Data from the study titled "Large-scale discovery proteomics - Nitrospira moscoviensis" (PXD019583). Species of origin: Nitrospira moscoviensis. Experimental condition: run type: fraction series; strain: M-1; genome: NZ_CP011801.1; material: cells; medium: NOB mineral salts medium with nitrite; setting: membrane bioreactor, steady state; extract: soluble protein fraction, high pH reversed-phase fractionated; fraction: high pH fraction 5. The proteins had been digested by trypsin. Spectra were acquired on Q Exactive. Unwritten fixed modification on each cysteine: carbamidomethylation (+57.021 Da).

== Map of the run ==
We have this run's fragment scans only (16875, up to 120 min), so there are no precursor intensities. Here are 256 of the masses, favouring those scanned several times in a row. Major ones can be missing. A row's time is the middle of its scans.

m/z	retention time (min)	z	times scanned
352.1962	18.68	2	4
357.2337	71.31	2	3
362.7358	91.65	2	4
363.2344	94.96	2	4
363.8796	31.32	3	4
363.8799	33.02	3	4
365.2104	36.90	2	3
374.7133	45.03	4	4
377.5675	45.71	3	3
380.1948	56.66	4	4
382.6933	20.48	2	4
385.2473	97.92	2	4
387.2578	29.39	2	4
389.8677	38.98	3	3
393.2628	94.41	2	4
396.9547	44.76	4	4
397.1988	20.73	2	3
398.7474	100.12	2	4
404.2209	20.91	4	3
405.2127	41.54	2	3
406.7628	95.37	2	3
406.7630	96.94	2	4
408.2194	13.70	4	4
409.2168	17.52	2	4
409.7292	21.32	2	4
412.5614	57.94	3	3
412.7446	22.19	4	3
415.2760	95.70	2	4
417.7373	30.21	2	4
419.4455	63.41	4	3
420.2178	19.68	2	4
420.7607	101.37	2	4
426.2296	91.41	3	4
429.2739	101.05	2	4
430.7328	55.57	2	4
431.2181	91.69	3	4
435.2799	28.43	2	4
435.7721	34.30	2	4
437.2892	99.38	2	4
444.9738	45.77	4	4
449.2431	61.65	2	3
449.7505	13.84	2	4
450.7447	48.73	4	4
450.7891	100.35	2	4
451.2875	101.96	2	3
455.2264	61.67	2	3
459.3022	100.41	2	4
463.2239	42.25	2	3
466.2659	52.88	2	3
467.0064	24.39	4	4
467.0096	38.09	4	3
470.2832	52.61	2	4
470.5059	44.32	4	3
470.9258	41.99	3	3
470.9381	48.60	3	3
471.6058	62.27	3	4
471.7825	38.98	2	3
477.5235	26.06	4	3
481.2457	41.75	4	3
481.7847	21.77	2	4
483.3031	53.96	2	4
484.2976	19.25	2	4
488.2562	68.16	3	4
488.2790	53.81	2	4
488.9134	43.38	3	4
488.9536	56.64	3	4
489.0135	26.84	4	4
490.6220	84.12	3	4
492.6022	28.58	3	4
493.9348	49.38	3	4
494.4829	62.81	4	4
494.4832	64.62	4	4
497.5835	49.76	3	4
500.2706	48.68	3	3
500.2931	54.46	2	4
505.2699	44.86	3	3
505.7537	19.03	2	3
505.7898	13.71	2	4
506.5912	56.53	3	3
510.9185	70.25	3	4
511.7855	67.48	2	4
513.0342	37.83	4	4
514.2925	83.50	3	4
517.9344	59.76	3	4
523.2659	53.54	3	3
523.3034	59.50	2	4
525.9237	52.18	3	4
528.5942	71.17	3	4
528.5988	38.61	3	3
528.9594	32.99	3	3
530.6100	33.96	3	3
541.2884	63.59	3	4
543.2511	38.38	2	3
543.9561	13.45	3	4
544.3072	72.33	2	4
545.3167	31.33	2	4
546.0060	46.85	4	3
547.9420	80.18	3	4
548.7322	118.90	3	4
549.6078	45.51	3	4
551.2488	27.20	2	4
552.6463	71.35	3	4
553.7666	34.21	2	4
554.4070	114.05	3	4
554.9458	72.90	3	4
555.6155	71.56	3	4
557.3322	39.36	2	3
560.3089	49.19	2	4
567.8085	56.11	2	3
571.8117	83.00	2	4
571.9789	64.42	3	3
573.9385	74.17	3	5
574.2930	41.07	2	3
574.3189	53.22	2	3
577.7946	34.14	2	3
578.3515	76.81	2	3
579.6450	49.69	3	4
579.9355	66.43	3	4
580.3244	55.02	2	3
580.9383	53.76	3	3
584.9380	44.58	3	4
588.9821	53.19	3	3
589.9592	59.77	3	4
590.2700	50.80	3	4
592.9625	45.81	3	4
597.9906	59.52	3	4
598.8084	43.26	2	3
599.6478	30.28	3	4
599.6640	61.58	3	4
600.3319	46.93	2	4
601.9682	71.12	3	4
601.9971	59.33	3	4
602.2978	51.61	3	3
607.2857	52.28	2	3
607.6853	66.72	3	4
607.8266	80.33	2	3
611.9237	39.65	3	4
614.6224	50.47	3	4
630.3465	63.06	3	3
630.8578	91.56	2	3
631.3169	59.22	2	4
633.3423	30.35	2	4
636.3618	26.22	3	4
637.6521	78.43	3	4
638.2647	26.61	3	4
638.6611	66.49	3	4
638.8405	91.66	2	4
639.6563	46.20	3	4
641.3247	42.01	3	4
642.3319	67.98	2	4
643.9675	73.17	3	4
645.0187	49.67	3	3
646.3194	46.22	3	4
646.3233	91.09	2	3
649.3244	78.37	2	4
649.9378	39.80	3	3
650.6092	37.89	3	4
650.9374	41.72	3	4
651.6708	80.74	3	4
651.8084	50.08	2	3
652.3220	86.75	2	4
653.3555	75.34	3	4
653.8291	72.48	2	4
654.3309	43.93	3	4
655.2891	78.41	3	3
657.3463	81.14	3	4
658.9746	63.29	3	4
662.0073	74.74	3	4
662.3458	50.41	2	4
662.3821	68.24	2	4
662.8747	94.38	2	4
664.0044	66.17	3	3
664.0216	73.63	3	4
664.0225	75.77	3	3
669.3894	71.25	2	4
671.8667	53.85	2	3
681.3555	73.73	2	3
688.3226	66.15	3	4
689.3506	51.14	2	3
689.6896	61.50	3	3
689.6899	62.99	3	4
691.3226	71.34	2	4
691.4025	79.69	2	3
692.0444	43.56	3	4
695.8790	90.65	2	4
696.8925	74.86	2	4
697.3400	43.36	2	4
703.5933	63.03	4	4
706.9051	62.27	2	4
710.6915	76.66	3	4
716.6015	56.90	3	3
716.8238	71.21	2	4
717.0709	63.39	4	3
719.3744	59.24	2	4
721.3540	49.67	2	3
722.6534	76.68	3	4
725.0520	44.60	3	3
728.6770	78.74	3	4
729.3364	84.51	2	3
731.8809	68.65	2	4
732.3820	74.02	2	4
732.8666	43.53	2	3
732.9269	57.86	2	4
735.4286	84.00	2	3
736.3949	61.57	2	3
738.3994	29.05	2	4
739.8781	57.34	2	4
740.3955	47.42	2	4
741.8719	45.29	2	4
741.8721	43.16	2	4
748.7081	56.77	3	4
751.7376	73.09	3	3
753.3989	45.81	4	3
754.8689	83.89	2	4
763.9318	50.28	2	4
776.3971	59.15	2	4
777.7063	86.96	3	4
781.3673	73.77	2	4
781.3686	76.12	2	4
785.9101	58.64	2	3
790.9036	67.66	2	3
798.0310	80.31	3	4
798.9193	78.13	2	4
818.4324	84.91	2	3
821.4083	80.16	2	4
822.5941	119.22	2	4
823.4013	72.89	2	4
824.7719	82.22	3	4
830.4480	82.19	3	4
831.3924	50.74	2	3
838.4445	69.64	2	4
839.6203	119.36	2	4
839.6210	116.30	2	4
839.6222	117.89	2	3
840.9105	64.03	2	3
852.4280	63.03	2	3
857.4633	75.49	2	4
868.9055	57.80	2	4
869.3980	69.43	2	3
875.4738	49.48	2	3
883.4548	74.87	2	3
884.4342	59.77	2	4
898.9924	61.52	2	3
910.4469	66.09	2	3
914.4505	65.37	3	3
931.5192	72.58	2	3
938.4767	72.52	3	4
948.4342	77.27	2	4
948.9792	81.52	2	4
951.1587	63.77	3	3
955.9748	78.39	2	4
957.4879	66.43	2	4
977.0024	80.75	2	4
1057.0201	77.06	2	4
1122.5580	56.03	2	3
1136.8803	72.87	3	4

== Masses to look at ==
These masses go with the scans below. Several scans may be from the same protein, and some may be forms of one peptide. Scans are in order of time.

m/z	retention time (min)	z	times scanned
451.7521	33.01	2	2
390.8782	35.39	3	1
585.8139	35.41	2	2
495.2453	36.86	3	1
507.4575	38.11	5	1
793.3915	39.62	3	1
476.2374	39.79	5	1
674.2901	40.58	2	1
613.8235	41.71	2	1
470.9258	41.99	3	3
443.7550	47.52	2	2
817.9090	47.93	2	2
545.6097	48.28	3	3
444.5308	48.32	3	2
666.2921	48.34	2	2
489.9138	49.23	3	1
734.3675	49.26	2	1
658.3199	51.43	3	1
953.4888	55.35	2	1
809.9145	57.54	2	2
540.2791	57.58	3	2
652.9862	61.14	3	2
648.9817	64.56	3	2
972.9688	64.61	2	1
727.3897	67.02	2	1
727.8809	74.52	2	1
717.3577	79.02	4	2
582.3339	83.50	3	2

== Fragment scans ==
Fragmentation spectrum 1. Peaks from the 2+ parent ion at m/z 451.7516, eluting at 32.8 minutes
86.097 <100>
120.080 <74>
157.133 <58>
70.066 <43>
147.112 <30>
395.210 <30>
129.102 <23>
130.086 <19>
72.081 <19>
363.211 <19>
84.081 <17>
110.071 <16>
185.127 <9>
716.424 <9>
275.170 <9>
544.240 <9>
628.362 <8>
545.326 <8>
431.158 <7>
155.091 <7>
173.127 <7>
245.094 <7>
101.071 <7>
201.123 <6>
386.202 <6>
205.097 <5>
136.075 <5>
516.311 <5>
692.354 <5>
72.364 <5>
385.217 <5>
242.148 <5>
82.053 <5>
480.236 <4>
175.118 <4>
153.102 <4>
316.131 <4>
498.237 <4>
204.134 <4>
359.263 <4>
Likeliest peptide: LPM[Oxidation]ADLVK (99%)
Fragment matches:
147.112,y1
359.263,y3
545.326,y5
692.354,y6
395.210,y7²⁺
544.240,b5
129.102,y1-H2O
130.086,y1-NH3
628.362,y6-CH4SO
363.211,y7-CH4SO²⁺
386.202,y7-H2O²⁺
245.094,internal PM[Oxidation]
316.131,internal PM[Oxidation]A
431.158,internal PM[Oxidation]AD
70.066,immonium P
72.081,immonium V
84.081,immonium K-NH3
86.097,immonium L/I

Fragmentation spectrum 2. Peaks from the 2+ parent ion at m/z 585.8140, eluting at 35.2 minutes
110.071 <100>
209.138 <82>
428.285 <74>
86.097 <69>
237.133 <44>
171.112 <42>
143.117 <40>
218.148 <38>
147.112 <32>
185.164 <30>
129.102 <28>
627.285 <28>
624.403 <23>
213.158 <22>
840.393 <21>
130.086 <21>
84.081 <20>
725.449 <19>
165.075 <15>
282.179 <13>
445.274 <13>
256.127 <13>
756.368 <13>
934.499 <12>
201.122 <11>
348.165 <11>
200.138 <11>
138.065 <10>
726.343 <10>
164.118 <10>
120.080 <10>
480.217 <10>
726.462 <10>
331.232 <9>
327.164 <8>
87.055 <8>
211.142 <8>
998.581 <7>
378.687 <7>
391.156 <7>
Likeliest peptide: HVENFVNLAK (99%)
Fragment matches:
147.112,y1
218.148,y2
331.232,y3
445.274,y4
934.499,y8
237.133,b2
480.217,b4
627.285,b5
840.393,b7
129.102,y1-H2O
130.086,y1-NH3
200.138,y2-H2O
201.122,y2-NH3
348.165,b3-H2O
209.138,a2
391.156,internal ENF
84.081,immonium K-NH3
86.097,immonium L/I
87.055,immonium N
110.071,immonium H
120.080,immonium F

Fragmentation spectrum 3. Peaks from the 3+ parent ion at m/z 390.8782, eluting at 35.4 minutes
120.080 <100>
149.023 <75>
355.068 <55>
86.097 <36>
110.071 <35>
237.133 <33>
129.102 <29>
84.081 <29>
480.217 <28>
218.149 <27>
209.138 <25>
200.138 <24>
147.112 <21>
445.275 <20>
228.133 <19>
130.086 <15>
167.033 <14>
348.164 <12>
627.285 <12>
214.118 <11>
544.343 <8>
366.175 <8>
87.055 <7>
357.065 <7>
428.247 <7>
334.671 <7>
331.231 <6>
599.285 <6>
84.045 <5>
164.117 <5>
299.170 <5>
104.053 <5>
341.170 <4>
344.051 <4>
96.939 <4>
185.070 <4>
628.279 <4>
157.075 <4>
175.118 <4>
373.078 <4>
The same neutral mass as scan 2, at another charge and at about the same time. Recurring here: that scan's b2, b4, b5, y1, y2, y3 and y4.
Likeliest peptide: HVENFVNLAK (99%)
Fragment matches:
147.112,y1
218.149,y2
331.231,y3
445.275,y4
544.343,y5
237.133,b2
366.175,b3
480.217,b4
627.285,b5
129.102,y1-H2O
130.086,y1-NH3
200.138,y2-H2O
428.247,y4-NH3
348.164,b3-H2O
209.138,a2
214.118,internal VN
228.133,internal NL
299.170,internal NLA
84.045,immonium E-H2O
84.081,immonium K-NH3
86.097,immonium L/I
87.055,immonium N
110.071,immonium H
120.080,immonium F

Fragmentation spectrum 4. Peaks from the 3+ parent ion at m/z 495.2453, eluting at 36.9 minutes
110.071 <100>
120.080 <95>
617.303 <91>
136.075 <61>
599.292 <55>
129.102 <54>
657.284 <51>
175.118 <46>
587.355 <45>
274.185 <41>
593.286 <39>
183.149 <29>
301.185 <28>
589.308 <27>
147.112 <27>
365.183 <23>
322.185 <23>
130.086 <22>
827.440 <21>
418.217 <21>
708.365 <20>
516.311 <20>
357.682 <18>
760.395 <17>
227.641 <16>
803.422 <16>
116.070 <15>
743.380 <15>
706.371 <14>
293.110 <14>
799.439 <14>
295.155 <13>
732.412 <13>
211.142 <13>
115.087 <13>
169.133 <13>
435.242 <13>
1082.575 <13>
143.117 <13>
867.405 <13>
Likeliest peptide: LREMSPLYEM[Oxidation]AK (90%)
Fragment matches:
147.112,y1
365.183,y3
657.284,y5
617.303,b5
357.682,b6²⁺
827.440,b7
129.102,y1-H2O
130.086,y1-NH3
301.185,y3-CH4SO
593.286,y5-CH4SO
706.371,y6-CH4SO
803.422,y7-CH4SO
599.292,b5-H2O
589.308,a5
136.075,immonium Y

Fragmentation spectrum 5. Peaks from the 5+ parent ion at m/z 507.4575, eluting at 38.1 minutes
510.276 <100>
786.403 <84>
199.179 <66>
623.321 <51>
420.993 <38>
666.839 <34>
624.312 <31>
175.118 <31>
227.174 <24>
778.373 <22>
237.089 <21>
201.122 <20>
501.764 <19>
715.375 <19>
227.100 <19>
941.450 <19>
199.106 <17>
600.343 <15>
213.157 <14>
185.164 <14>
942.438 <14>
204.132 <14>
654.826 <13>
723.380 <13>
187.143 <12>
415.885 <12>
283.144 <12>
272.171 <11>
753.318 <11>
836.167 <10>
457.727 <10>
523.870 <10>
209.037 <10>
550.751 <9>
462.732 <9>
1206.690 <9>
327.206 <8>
Likeliest peptide: TLHGTGGPGYFLSPEPNDRPHKR (90%)
Fragment matches:
175.118,y1
623.321,y10²⁺
415.885,y10³⁺
666.839,y11²⁺
723.380,y12²⁺
510.276,b5
624.312,b7
778.373,b9
941.450,b10
501.764,y8-NH3²⁺
187.143,a2
199.106,internal PE-CO
201.122,internal LS
227.100,internal PE

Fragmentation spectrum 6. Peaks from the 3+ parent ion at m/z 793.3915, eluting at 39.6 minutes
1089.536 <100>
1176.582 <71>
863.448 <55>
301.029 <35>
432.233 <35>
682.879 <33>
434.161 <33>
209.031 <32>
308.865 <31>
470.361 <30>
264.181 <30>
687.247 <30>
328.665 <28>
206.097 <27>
Likeliest peptide: TLHGTGGPGYFLSPEPNDRPHK picked at isotope +1 (60%)
Fragment matches:
863.448,y7
432.233,y7²⁺
1089.536,y9
1176.582,y10

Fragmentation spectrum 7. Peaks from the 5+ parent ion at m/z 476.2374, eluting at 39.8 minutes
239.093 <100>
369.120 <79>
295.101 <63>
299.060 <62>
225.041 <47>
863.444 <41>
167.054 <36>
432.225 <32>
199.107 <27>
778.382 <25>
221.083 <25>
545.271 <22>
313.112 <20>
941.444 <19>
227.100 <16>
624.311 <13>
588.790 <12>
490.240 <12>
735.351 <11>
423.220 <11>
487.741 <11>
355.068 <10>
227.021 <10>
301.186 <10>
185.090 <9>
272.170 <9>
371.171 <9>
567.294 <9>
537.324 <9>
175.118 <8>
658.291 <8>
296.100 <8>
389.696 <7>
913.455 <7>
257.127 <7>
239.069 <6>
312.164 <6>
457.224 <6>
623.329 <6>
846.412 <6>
Relative to scan 5, the neutral mass is about 156.10 Da lighter. The peaks in common include scan 5's b7, b9 and b10. Shifted by that mass, divided by the ion's charge: scan 5's y10²⁺ to 545.271 (y9²⁺ here), y11²⁺ to 588.790 (y10²⁺ here).
Likeliest peptide: TLHGTGGPGYFLSPEPNDRPHK (90%)
Fragment matches:
537.324,y4
863.444,y7
432.225,y7²⁺
545.271,y9²⁺
588.790,y10²⁺
567.294,b6
624.311,b7
778.382,b9
389.696,b9²⁺
941.444,b10
846.412,y7-NH3
423.220,y7-H2O²⁺
487.741,y8-H2O²⁺
913.455,a10

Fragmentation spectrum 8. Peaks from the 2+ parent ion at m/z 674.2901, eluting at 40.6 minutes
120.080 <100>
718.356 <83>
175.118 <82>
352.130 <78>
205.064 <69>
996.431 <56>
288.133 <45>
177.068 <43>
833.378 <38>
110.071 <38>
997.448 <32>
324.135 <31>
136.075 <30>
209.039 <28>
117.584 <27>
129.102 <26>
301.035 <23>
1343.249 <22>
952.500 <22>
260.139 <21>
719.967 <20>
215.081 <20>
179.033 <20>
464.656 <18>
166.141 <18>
Likeliest peptide: M[Oxidation]GFYDGTTFHR (99%)
Fragment matches:
175.118,y1
718.356,y6
833.378,y7
996.431,y8
205.064,b2
352.130,b3
288.133,b3-CH4SO
177.068,a2
324.135,a3
110.071,immonium H
120.080,immonium F
136.075,immonium Y

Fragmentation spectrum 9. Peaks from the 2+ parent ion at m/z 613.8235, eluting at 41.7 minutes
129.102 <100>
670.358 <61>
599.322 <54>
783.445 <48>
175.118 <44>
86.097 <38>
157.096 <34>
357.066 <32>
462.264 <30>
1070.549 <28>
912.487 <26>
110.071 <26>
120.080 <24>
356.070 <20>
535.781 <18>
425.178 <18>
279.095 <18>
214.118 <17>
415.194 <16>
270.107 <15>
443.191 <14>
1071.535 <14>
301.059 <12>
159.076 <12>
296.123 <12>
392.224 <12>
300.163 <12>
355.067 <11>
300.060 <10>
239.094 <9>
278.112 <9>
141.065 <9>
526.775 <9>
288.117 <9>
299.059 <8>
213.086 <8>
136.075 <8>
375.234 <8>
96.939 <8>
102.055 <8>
Likeliest peptide: GVGTELAHSSIR (99%)
Fragment matches:
175.118,y1
375.234,y3
462.264,y4
599.322,y5
670.358,y6
783.445,y7
392.224,y7²⁺
912.487,y8
1070.549,y10
535.781,y10²⁺
157.096,b2
214.118,b3
526.775,b11²⁺
129.102,a2
141.065,internal GT-H2O
159.076,internal GT
270.107,internal GTE-H2O
288.117,internal GTE
86.097,immonium L/I
102.055,immonium E
110.071,immonium H

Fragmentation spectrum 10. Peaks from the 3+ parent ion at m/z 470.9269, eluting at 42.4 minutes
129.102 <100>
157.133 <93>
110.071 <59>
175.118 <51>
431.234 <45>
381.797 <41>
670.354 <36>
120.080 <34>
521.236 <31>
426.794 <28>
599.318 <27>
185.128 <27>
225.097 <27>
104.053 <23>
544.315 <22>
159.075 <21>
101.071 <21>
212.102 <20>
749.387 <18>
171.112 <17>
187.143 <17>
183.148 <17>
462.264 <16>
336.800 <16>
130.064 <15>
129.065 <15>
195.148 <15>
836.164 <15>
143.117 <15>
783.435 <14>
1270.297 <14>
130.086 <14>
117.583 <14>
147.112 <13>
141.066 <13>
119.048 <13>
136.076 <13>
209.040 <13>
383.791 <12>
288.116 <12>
Compared with scan 9, the neutral mass is about 184.13 Da heavier. Shared peaks include scan 9's y1, y4, y5, y6 and y7.
Likeliest peptide: ALGVGTELAHSSIR (90%)
Fragment matches:
175.118,y1
462.264,y4
599.318,y5
670.354,y6
783.435,y7
185.128,b2
157.133,a2
288.116,internal GTE
110.071,immonium H

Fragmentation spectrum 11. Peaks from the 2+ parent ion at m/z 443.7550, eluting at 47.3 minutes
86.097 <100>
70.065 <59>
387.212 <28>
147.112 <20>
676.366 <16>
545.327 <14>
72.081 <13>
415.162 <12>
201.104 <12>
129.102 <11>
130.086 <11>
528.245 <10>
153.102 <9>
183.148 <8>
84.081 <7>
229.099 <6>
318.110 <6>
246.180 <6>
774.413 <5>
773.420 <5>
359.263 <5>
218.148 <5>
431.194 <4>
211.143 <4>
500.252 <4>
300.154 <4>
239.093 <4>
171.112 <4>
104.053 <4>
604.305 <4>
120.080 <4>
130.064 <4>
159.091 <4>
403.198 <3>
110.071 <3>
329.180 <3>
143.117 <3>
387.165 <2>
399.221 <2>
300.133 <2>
Compared with scan 1, the neutral mass is about 15.99 Da lighter. Recurring here: that scan's y1, y3 and y5. Moved by the same mass, divided by the ion's charge: scan 1's b5 to 528.245, y6 to 676.366, y7²⁺ to 387.212.
Likeliest peptide: LPMADLVK (99%)
Fragment matches:
147.112,y1
246.180,y2
359.263,y3
545.327,y5
676.366,y6
773.420,y7
387.212,y7²⁺
211.143,b2
528.245,b5
129.102,y1-H2O
130.086,y1-NH3
183.148,a2
500.252,a5
201.104,internal PM-CO
229.099,internal PM
300.154,internal ADL
318.110,internal MAD
399.221,internal ADLV
415.162,internal PMAD
431.194,internal MADL
70.065,immonium P
72.081,immonium V
84.081,immonium K-NH3
86.097,immonium L/I
104.053,immonium M

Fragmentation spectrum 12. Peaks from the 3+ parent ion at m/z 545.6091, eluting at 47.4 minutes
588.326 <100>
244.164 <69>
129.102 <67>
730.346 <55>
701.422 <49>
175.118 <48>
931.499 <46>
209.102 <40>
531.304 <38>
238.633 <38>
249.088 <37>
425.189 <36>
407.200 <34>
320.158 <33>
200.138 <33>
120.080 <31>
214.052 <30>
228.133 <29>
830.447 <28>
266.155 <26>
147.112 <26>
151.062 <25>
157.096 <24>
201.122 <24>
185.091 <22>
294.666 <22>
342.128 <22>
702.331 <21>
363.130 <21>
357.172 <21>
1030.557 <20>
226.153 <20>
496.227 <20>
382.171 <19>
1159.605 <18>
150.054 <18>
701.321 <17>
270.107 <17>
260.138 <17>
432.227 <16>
Likeliest peptide: TM[Oxidation]NLEVTELGPMKR (99%)
Fragment matches:
175.118,y1
531.304,y4
266.155,y4²⁺
588.326,y5
294.666,y5²⁺
830.447,y7
931.499,y8
1030.557,y9
1159.605,y10
249.088,b2
363.130,b3
185.091,b2-CH4SO
357.172,internal NLE
Another precursor seems to contribute: TWHAPGTKPEDLM[Oxidation]GPDGMPK (4+, m/z 546.01): y1 147.112, y2 244.164, b3 425.189, y4 432.227, b4 496.227, y7 701.321

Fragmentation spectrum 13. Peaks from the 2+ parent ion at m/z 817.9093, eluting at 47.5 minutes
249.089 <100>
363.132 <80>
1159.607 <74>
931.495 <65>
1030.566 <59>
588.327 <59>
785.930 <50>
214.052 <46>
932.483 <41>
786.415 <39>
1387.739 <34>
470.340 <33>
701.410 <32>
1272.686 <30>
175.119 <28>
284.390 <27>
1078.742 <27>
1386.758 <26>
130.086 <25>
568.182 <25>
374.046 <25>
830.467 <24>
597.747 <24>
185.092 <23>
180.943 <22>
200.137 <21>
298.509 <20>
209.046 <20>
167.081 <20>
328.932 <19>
Same neutral mass as scan 12, at another charge and at about the same time. Recurring here: that scan's b2, b3, y1, y5, y8, y9 and y10.
Likeliest peptide: TM[Oxidation]NLEVTELGPMKR (99%)
Fragment matches:
175.119,y1
588.327,y5
701.410,y6
830.467,y7
931.495,y8
1030.566,y9
1159.607,y10
1272.686,y11
1386.758,y12
249.089,b2
363.132,b3
185.092,b2-CH4SO

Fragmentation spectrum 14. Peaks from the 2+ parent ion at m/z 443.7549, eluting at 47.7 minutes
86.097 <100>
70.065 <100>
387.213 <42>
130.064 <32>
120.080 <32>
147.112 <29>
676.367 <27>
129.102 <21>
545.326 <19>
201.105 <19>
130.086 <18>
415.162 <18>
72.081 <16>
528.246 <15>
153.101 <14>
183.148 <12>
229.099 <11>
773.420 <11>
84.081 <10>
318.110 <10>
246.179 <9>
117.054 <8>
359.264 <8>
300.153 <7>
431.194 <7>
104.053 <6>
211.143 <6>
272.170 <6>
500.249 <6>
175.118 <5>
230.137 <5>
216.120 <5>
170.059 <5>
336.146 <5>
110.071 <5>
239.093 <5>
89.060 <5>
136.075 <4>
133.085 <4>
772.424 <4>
The same precursor as scan 11 and at about the same time. Shared peaks include that scan's b5, y1, y2, y3, y5, y6, y7 and y7²⁺.
Likeliest peptide: LPMADLVK (99%)
Fragment matches:
147.112,y1
246.179,y2
359.264,y3
545.326,y5
676.367,y6
773.420,y7
387.213,y7²⁺
211.143,b2
528.246,b5
129.102,y1-H2O
130.086,y1-NH3
183.148,a2
500.249,a5
201.105,internal PM-CO
229.099,internal PM
300.153,internal ADL
318.110,internal MAD
415.162,internal PMAD
431.194,internal MADL
70.065,immonium P
72.081,immonium V
84.081,immonium K-NH3
86.097,immonium L/I
104.053,immonium M

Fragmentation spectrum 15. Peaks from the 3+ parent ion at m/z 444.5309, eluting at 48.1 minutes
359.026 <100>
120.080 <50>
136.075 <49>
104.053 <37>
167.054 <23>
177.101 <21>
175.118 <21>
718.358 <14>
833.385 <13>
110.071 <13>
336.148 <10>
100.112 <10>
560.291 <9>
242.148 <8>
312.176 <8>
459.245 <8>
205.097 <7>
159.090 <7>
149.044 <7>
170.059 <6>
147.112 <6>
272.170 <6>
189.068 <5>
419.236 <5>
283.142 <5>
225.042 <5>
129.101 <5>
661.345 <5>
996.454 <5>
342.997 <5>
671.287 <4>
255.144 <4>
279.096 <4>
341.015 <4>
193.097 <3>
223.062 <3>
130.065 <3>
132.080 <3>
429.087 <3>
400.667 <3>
Compared with scan 8, the neutral mass is about 15.99 Da lighter. Recurring here: that scan's y1, y6 and y7. Shifted by that mass: scan 8's b2 to 189.068.
Likeliest peptide: MGFYDGTTFHR (99%)
Fragment matches:
175.118,y1
312.176,y2
459.245,y3
560.291,y4
661.345,y5
718.358,y6
833.385,y7
996.454,y8
189.068,b2
177.101,internal GF-CO
205.097,internal GF
279.096,internal YD
104.053,immonium M
110.071,immonium H
120.080,immonium F
136.075,immonium Y

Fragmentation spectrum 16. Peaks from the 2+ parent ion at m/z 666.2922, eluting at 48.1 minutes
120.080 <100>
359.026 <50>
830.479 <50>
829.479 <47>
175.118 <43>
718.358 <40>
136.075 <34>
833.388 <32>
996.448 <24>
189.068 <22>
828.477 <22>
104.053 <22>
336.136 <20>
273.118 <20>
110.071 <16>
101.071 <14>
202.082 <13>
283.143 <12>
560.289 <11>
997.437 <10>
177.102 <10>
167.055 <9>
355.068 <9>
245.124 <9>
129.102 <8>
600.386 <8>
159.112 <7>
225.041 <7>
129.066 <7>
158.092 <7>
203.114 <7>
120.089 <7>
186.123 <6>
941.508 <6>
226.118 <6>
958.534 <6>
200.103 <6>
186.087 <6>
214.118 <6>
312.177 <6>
Same neutral mass as scan 15, in a different charge state and at about the same time. Recurring here: that scan's b2, y1, y2, y4, y6, y7 and y8.
Likeliest peptide: MGFYDGTTFHR (99%)
Fragment matches:
175.118,y1
312.177,y2
560.289,y4
718.358,y6
833.388,y7
996.448,y8
189.068,b2
336.136,b3
158.092,y1-NH3
104.053,immonium M
110.071,immonium H
120.080,immonium F
136.075,immonium Y

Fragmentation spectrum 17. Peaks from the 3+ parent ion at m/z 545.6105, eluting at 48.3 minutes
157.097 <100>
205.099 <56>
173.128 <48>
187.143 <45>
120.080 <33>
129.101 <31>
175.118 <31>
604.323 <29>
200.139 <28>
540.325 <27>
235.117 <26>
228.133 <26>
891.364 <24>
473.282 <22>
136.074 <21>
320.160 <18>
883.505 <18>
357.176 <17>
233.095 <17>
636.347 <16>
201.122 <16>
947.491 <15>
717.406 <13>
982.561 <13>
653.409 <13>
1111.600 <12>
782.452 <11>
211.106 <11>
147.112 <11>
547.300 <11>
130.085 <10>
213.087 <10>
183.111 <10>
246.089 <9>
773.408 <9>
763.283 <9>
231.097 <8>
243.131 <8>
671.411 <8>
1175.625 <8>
Likeliest peptide: TMNLEVTELGPM[Oxidation]KR (99%)
Fragment matches:
175.118,y1
547.300,y4
604.323,y5
717.406,y6
947.491,y8
233.095,b2
540.325,y5-CH4SO
653.409,y6-CH4SO
782.452,y7-CH4SO
982.561,y9-CH4SO
205.099,a2
357.176,internal NLE

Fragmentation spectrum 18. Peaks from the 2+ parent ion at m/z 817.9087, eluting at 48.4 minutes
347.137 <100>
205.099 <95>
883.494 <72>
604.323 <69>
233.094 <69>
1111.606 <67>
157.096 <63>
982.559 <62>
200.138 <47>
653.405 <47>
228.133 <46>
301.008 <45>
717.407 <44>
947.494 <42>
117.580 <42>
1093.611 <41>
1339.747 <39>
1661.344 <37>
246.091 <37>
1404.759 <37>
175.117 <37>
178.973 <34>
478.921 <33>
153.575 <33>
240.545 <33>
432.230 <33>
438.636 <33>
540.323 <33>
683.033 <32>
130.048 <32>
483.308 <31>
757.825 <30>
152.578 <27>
Same neutral mass as scan 17, in a different charge state and at about the same time. Shared peaks include that scan's b2, y1, y5, y6 and y8.
Likeliest peptide: TMNLEVTELGPM[Oxidation]KR (90%)
Fragment matches:
175.117,y1
604.323,y5
717.407,y6
947.494,y8
233.094,b2
347.137,b3
540.323,y5-CH4SO
653.405,y6-CH4SO
883.494,y8-CH4SO
982.559,y9-CH4SO
1111.606,y10-CH4SO
205.099,a2

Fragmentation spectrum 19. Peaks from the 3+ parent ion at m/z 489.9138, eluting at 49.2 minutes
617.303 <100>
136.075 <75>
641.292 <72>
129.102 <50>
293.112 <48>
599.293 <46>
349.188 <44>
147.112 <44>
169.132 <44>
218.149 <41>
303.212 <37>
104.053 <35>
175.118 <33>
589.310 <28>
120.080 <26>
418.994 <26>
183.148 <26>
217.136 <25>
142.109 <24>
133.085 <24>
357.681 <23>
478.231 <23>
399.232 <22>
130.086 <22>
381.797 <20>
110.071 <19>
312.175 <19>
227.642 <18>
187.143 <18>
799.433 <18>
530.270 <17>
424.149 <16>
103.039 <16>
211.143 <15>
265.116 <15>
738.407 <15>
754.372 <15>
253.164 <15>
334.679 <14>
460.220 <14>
Against scan 4, the neutral mass is about 15.99 Da lighter. Recurring here: that scan's b5, b6²⁺ and y1. Moved by the same mass: that scan's y3 to 349.188, y5 to 641.292.
Likeliest peptide: LREMSPLYEMAK (99%)
Fragment matches:
147.112,y1
218.149,y2
349.188,y3
478.231,y4
641.292,y5
754.372,y6
399.232,b3
530.270,b4
617.303,b5
357.681,b6²⁺
129.102,y1-H2O
130.086,y1-NH3
460.220,y4-H2O
253.164,b2-NH3
599.293,b5-H2O
589.310,a5
183.148,internal PL-CO
211.143,internal PL
265.116,internal YE-CO
293.112,internal YE
424.149,internal YEM
104.053,immonium M
136.075,immonium Y

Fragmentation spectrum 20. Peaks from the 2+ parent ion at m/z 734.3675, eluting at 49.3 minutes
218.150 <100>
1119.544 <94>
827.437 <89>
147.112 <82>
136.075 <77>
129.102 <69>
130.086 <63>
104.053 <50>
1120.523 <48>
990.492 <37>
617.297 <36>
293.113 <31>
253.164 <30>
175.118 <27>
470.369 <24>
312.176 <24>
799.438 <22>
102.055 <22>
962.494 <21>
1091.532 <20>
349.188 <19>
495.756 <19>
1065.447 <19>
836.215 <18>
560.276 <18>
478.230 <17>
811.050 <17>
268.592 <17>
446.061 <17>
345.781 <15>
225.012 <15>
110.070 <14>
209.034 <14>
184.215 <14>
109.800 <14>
Same neutral mass as scan 19, at another charge and at about the same time. The peaks in common include that scan's b5, y1, y2, y3 and y4.
Likeliest peptide: LREMSPLYEMAK (99%)
Fragment matches:
147.112,y1
218.150,y2
349.188,y3
478.230,y4
617.297,b5
827.437,b7
990.492,b8
495.756,b8²⁺
1119.544,b9
560.276,b9²⁺
129.102,y1-H2O
130.086,y1-NH3
253.164,b2-NH3
293.113,internal YE
102.055,immonium E
104.053,immonium M
136.075,immonium Y

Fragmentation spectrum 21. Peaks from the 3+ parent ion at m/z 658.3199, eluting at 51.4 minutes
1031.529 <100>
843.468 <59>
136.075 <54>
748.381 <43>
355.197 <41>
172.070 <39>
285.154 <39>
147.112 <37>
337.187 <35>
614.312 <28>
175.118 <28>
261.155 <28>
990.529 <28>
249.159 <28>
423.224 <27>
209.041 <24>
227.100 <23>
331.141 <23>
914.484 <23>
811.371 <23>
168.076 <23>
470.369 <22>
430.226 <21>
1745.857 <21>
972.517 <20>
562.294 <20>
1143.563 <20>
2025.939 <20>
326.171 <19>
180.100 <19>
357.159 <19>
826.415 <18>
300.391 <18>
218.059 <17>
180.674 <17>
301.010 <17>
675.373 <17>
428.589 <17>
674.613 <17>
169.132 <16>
Likeliest peptide: QGTLYLM[Oxidation]CGGKPEVFEK (90%)
Fragment matches:
147.112,y1
423.224,y3
326.171,y5²⁺
748.381,y6
990.529,y9
430.226,y7-NH3²⁺
972.517,y9-H2O
168.076,b2-H2O
337.187,internal KPE-H2O
355.197,internal KPE
136.075,immonium Y

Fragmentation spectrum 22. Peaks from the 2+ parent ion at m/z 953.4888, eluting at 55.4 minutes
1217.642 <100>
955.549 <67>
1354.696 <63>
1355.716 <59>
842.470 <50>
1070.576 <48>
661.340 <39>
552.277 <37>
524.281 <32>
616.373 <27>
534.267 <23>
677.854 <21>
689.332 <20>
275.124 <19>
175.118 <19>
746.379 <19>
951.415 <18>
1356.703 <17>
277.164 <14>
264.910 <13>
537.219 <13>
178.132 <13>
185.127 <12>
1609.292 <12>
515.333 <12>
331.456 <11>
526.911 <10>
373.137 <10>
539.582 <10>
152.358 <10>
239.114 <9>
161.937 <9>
Likeliest peptide: LAETHHFDLPETLVQR (99%)
Fragment matches:
175.118,y1
616.373,y5
842.470,y7
955.549,y8
1070.576,y9
1217.642,y10
1354.696,y11
677.854,y11²⁺
746.379,y12²⁺
185.127,b2
552.277,b5
689.332,b6
951.415,b8
534.267,b5-H2O
524.281,a5
661.340,a6
239.114,internal TH
275.124,internal HH
537.219,internal HHFD

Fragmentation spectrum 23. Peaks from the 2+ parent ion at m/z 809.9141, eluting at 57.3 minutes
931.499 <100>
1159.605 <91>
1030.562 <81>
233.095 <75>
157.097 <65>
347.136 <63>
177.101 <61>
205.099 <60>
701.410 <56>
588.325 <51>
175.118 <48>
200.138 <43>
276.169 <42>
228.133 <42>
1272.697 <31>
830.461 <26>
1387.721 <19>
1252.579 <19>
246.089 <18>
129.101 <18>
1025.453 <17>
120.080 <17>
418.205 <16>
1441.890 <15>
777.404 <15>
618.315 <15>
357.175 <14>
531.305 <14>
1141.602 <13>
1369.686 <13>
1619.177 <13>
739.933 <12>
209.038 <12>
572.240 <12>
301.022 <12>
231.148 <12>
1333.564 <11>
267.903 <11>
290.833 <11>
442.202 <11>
Compared with scan 18, the neutral mass is about 15.99 Da lighter. The peaks in common include that scan's b2, b3 and y1. Shifted by that mass: that scan's y5 to 588.325, y6 to 701.410, y8 to 931.499.
Likeliest peptide: TMNLEVTELGPMKR (99%)
Fragment matches:
175.118,y1
531.305,y4
588.325,y5
701.410,y6
931.499,y8
1030.562,y9
1159.605,y10
1272.697,y11
233.095,b2
347.136,b3
1141.602,y10-H2O
572.240,b5-NH3
205.099,a2
200.138,internal NL-CO
228.133,internal NL
246.089,internal MN
357.175,internal NLE

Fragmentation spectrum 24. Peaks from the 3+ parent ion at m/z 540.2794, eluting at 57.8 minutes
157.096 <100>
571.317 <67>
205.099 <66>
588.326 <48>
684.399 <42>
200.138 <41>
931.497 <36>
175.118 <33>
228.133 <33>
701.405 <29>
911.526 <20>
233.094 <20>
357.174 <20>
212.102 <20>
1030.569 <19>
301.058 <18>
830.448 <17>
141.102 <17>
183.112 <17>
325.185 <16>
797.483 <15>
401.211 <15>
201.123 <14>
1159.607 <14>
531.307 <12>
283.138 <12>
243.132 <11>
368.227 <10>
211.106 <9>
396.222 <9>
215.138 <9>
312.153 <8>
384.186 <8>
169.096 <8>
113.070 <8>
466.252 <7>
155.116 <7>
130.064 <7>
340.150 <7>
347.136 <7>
Same neutral mass as scan 23, in a different charge state and at about the same time. The peaks in common include scan 23's b3, y1, y4, y5, y6, y8, y9 and y10.
Likeliest peptide: TMNLEVTELGPMKR (99%)
Fragment matches:
175.118,y1
531.307,y4
588.326,y5
701.405,y6
830.448,y7
931.497,y8
466.252,y8²⁺
1030.569,y9
1159.607,y10
233.094,b2
347.136,b3
205.099,a2
183.112,internal VT-H2O
200.138,internal NL-CO
201.123,internal VT
215.138,internal LE-CO
228.133,internal NL
243.132,internal LE
357.174,internal NLE

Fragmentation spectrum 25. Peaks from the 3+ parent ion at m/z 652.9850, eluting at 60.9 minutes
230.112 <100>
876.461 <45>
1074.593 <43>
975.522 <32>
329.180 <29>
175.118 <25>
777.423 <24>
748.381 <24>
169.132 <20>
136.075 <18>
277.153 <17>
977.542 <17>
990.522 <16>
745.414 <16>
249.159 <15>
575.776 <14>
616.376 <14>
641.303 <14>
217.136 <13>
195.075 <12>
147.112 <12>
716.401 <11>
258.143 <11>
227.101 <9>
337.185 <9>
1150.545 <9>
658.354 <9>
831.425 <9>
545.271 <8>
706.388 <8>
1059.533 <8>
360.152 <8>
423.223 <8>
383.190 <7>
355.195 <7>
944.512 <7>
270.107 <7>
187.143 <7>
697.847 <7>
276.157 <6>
Relative to scan 21, the neutral mass is about 16.00 Da lighter. The peaks in common include that scan's y1, y3, y6 and y9.
Likeliest peptide: QGTLYLMCGGKPEVFEK (99%)
Fragment matches:
147.112,y1
276.157,y2
423.223,y3
748.381,y6
990.522,y9
1150.545,y10
575.776,y10²⁺
641.303,y11²⁺
697.847,y12²⁺
258.143,y2-H2O
270.107,b3-NH3
383.190,b4-NH3
545.271,b5-H2O
658.354,b6-H2O
337.185,internal KPE-H2O
355.195,internal KPE
136.075,immonium Y
Another precursor seems to contribute: TQVVMESLLQR (2+, m/z 652.35): y1 175.118, b2 230.112, b3 329.180, y5 616.376, y6 745.414, y7 876.461, y8 975.522, y9 1074.593

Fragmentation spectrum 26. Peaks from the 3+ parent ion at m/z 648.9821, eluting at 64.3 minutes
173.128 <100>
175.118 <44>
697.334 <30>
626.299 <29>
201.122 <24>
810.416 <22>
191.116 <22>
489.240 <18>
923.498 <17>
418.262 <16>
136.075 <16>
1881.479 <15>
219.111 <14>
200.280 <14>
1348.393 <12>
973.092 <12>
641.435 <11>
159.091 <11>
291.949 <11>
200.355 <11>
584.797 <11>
Likeliest peptide: SIFAENDGTSLLAHAQDR (90%)
Fragment matches:
175.118,y1
489.240,y4
626.299,y5
697.334,y6
810.416,y7
923.498,y8
584.797,y11²⁺
201.122,b2
173.128,a2
191.116,internal FA-CO
219.111,internal FA

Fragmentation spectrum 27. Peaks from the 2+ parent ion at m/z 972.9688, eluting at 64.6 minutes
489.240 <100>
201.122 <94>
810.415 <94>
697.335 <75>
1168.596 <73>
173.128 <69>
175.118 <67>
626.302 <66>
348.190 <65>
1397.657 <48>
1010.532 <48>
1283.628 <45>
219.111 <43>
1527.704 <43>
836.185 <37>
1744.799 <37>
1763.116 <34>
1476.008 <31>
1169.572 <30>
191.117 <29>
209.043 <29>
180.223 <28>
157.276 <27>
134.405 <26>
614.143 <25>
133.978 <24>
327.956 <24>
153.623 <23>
Same neutral mass as scan 26, in a different charge state and at about the same time. The peaks in common include scan 26's b2, y1, y4, y5, y6 and y7.
Likeliest peptide: SIFAENDGTSLLAHAQDR (99%)
Fragment matches:
175.118,y1
489.240,y4
626.302,y5
697.335,y6
810.415,y7
1010.532,y9
1168.596,y11
1283.628,y12
1397.657,y13
1744.799,y16
201.122,b2
348.190,b3
173.128,a2
191.117,internal FA-CO
219.111,internal FA

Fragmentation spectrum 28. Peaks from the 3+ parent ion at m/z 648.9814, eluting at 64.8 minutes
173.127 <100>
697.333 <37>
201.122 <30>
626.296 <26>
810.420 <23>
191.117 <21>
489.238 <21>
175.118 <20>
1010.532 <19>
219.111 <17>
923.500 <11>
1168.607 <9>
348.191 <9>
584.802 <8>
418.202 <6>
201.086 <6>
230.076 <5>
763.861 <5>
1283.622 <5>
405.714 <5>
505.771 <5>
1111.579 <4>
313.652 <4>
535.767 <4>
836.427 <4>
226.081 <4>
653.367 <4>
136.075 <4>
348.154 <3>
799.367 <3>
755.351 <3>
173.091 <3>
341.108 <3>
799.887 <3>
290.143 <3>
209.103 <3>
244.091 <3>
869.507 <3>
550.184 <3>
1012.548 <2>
Same neutral mass as scan 27, at another charge and at about the same time. The peaks in common include that scan's y1, y4, y5, y6, y7, y9, y11 and y12.
Likeliest peptide: SIFAENDGTSLLAHAQDR (99%)
Fragment matches:
175.118,y1
290.143,y2
418.202,y3
489.238,y4
626.296,y5
313.652,y5²⁺
697.333,y6
810.420,y7
405.714,y7²⁺
923.500,y8
1010.532,y9
505.771,y9²⁺
1111.579,y10
1168.607,y11
584.802,y11²⁺
1283.622,y12
763.861,y14²⁺
799.367,y15²⁺
201.122,b2
348.191,b3
755.351,y14-NH3²⁺
173.127,a2
173.091,internal AE-CO
191.117,internal FA-CO
201.086,internal AE
209.103,internal AH
219.111,internal FA
226.081,internal EN-H2O
230.076,internal ND
244.091,internal EN
348.154,internal FAE

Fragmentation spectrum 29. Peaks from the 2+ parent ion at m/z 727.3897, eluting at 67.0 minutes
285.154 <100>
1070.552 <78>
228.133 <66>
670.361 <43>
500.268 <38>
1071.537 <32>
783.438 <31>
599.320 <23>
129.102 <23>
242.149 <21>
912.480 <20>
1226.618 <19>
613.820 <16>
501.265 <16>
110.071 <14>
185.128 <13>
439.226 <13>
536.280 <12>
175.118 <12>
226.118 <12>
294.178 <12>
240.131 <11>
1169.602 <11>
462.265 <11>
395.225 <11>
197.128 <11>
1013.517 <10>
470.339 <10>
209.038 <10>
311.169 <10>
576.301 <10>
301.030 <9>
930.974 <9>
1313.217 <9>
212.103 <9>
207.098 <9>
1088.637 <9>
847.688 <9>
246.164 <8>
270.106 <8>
Relative to scan 10, this peptide measures about 43.01 Da heavier. Shared peaks include that scan's y1, y4, y5, y6 and y7. Shifted by that mass: scan 10's b2 to 228.133.
Likeliest peptide: [Carbamyl]-ALGVGTELAHSSIR (80%)
Fragment matches:
175.118,y1
462.265,y4
599.320,y5
670.361,y6
783.438,y7
912.480,y8
1013.517,y9
1070.552,y10
1169.602,y11
613.820,y12²⁺
228.133,b2
285.154,b3
576.301,y11-H2O²⁺
185.128,internal LA
110.071,immonium H

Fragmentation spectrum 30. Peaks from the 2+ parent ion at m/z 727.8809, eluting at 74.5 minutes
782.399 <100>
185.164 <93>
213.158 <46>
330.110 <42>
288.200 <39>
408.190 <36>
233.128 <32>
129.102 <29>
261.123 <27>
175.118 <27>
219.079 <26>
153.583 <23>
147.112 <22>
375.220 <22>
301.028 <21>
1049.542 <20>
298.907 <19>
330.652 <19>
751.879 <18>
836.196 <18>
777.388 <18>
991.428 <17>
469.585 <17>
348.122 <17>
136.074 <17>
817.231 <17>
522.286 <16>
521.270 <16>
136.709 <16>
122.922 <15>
Likeliest peptide: VLEAM[Oxidation]LPYFVEK (90%)
Fragment matches:
147.112,y1
375.220,y3
522.286,y4
782.399,y6
213.158,b2
129.102,y1-H2O
185.164,a2
408.190,internal PYF
521.270,internal LPYF
136.074,immonium Y

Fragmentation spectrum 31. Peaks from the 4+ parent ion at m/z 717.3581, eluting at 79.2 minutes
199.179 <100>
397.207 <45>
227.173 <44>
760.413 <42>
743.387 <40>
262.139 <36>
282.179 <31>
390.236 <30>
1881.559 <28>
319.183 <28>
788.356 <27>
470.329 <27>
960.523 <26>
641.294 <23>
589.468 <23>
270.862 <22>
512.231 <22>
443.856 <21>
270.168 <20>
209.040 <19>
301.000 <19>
Likeliest peptide: ILPALDDEFAKDCGPYTSLQEIKDK (60%)
Fragment matches:
262.139,y2
390.236,y3
760.413,y6
960.523,y8
227.173,b2
743.387,y6-NH3
199.179,a2
282.179,internal LPA
397.207,internal PALD
512.231,internal PALDD

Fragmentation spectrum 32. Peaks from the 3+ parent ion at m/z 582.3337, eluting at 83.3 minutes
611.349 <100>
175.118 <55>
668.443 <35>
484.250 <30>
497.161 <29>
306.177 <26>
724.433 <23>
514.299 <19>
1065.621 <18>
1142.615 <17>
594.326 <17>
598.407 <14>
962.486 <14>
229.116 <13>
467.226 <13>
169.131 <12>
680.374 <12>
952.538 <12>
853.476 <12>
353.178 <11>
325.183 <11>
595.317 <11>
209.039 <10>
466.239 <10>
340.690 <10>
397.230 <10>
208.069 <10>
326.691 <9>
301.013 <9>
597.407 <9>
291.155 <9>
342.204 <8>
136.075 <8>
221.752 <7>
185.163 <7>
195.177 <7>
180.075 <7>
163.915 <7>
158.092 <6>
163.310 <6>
Likeliest peptide: QAGINPVLVEIPPLER (99%)
Fragment matches:
175.118,y1
514.299,y4
611.349,y5
306.177,y5²⁺
724.433,y6
853.476,y7
952.538,y8
1065.621,y9
484.250,b5
680.374,b7
158.092,y1-NH3
594.326,y5-NH3
353.178,b4-NH3
466.239,b5-H2O
467.226,b5-NH3
229.116,internal VE
325.183,internal INP

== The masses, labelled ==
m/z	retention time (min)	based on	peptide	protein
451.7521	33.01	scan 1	LPM[Oxidation]ADLVK	tig
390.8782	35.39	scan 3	HVENFVNLAK	ppiC
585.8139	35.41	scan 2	HVENFVNLAK	ppiC
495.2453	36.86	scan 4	LREMSPLYEM[Oxidation]AK	iscS
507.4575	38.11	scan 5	TLHGTGGPGYFLSPEPNDRPHKR	ppiC
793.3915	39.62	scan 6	TLHGTGGPGYFLSPEPNDRPHK picked at isotope +1 (uncertain)	ppiC, if the peptide is right
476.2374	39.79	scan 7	TLHGTGGPGYFLSPEPNDRPHK	ppiC
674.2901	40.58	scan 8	M[Oxidation]GFYDGTTFHR	ppiC
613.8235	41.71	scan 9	GVGTELAHSSIR	iscS
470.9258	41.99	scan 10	ALGVGTELAHSSIR	iscS
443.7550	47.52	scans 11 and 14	LPMADLVK	tig
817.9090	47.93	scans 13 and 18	TM[Oxidation]NLEVTELGPMKR	tig
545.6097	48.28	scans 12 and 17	TM[Oxidation]NLEVTELGPMKR	tig
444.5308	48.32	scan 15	MGFYDGTTFHR	ppiC
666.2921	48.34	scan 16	MGFYDGTTFHR	ppiC
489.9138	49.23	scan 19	LREMSPLYEMAK	iscS
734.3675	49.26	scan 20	LREMSPLYEMAK	iscS
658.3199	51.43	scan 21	QGTLYLM[Oxidation]CGGKPEVFEK	Putative 3-hydroxyisobutyrate dehydrogenase (A0A0K2GCR0)
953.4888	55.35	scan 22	LAETHHFDLPETLVQR	tig
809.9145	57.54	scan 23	TMNLEVTELGPMKR	tig
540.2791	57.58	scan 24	TMNLEVTELGPMKR	tig
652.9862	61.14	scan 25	QGTLYLMCGGKPEVFEK	Putative 3-hydroxyisobutyrate dehydrogenase (A0A0K2GCR0)
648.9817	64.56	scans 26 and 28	SIFAENDGTSLLAHAQDR	Putative 3-hydroxyisobutyrate dehydrogenase (A0A0K2GCR0)
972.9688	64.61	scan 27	SIFAENDGTSLLAHAQDR	Putative 3-hydroxyisobutyrate dehydrogenase (A0A0K2GCR0)
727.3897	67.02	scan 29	[Carbamyl]-ALGVGTELAHSSIR (uncertain)	iscS, if the peptide is right
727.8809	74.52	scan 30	VLEAM[Oxidation]LPYFVEK	iscS
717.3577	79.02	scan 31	ILPALDDEFAKDCGPYTSLQEIKDK (uncertain)	tig, if the peptide is right
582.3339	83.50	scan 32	QAGINPVLVEIPPLER	tig

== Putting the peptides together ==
- Scans 1, 11, 12, 13, 14, 17, 18, 22, 23, 24 and 32: 4 peptides of Trigger factor (tig, A0A0K2G6S9). These scans cover residues 2-15, 83-98, 304-319 and 399-406 of its 440 residues. Scan 31 may belong here too.
- Scans 2, 3, 5, 7, 8, 15 and 16: 4 peptides of Peptidyl-prolyl cis-trans isomerase (ppiC, A0A0K2GG93). These scans cover residues 48-68 and 88-110 of its 188 residues. Scan 6 may belong here too.
- Scans 4, 9, 10, 19, 20 and 30: 4 peptides of Cysteine desulfurase IscS (iscS, A0A0K2GIC1). These scans cover residues 19-30, 342-355 and 381-392 of its 405 residues. Scan 29 may belong here too.
- Scans 21, 25, 26, 27 and 28: 2 peptides of Putative 3-hydroxyisobutyrate dehydrogenase (NITMOv2_2331, A0A0K2GCR0). These scans cover residues 77-94 and 135-151 of its 296 residues.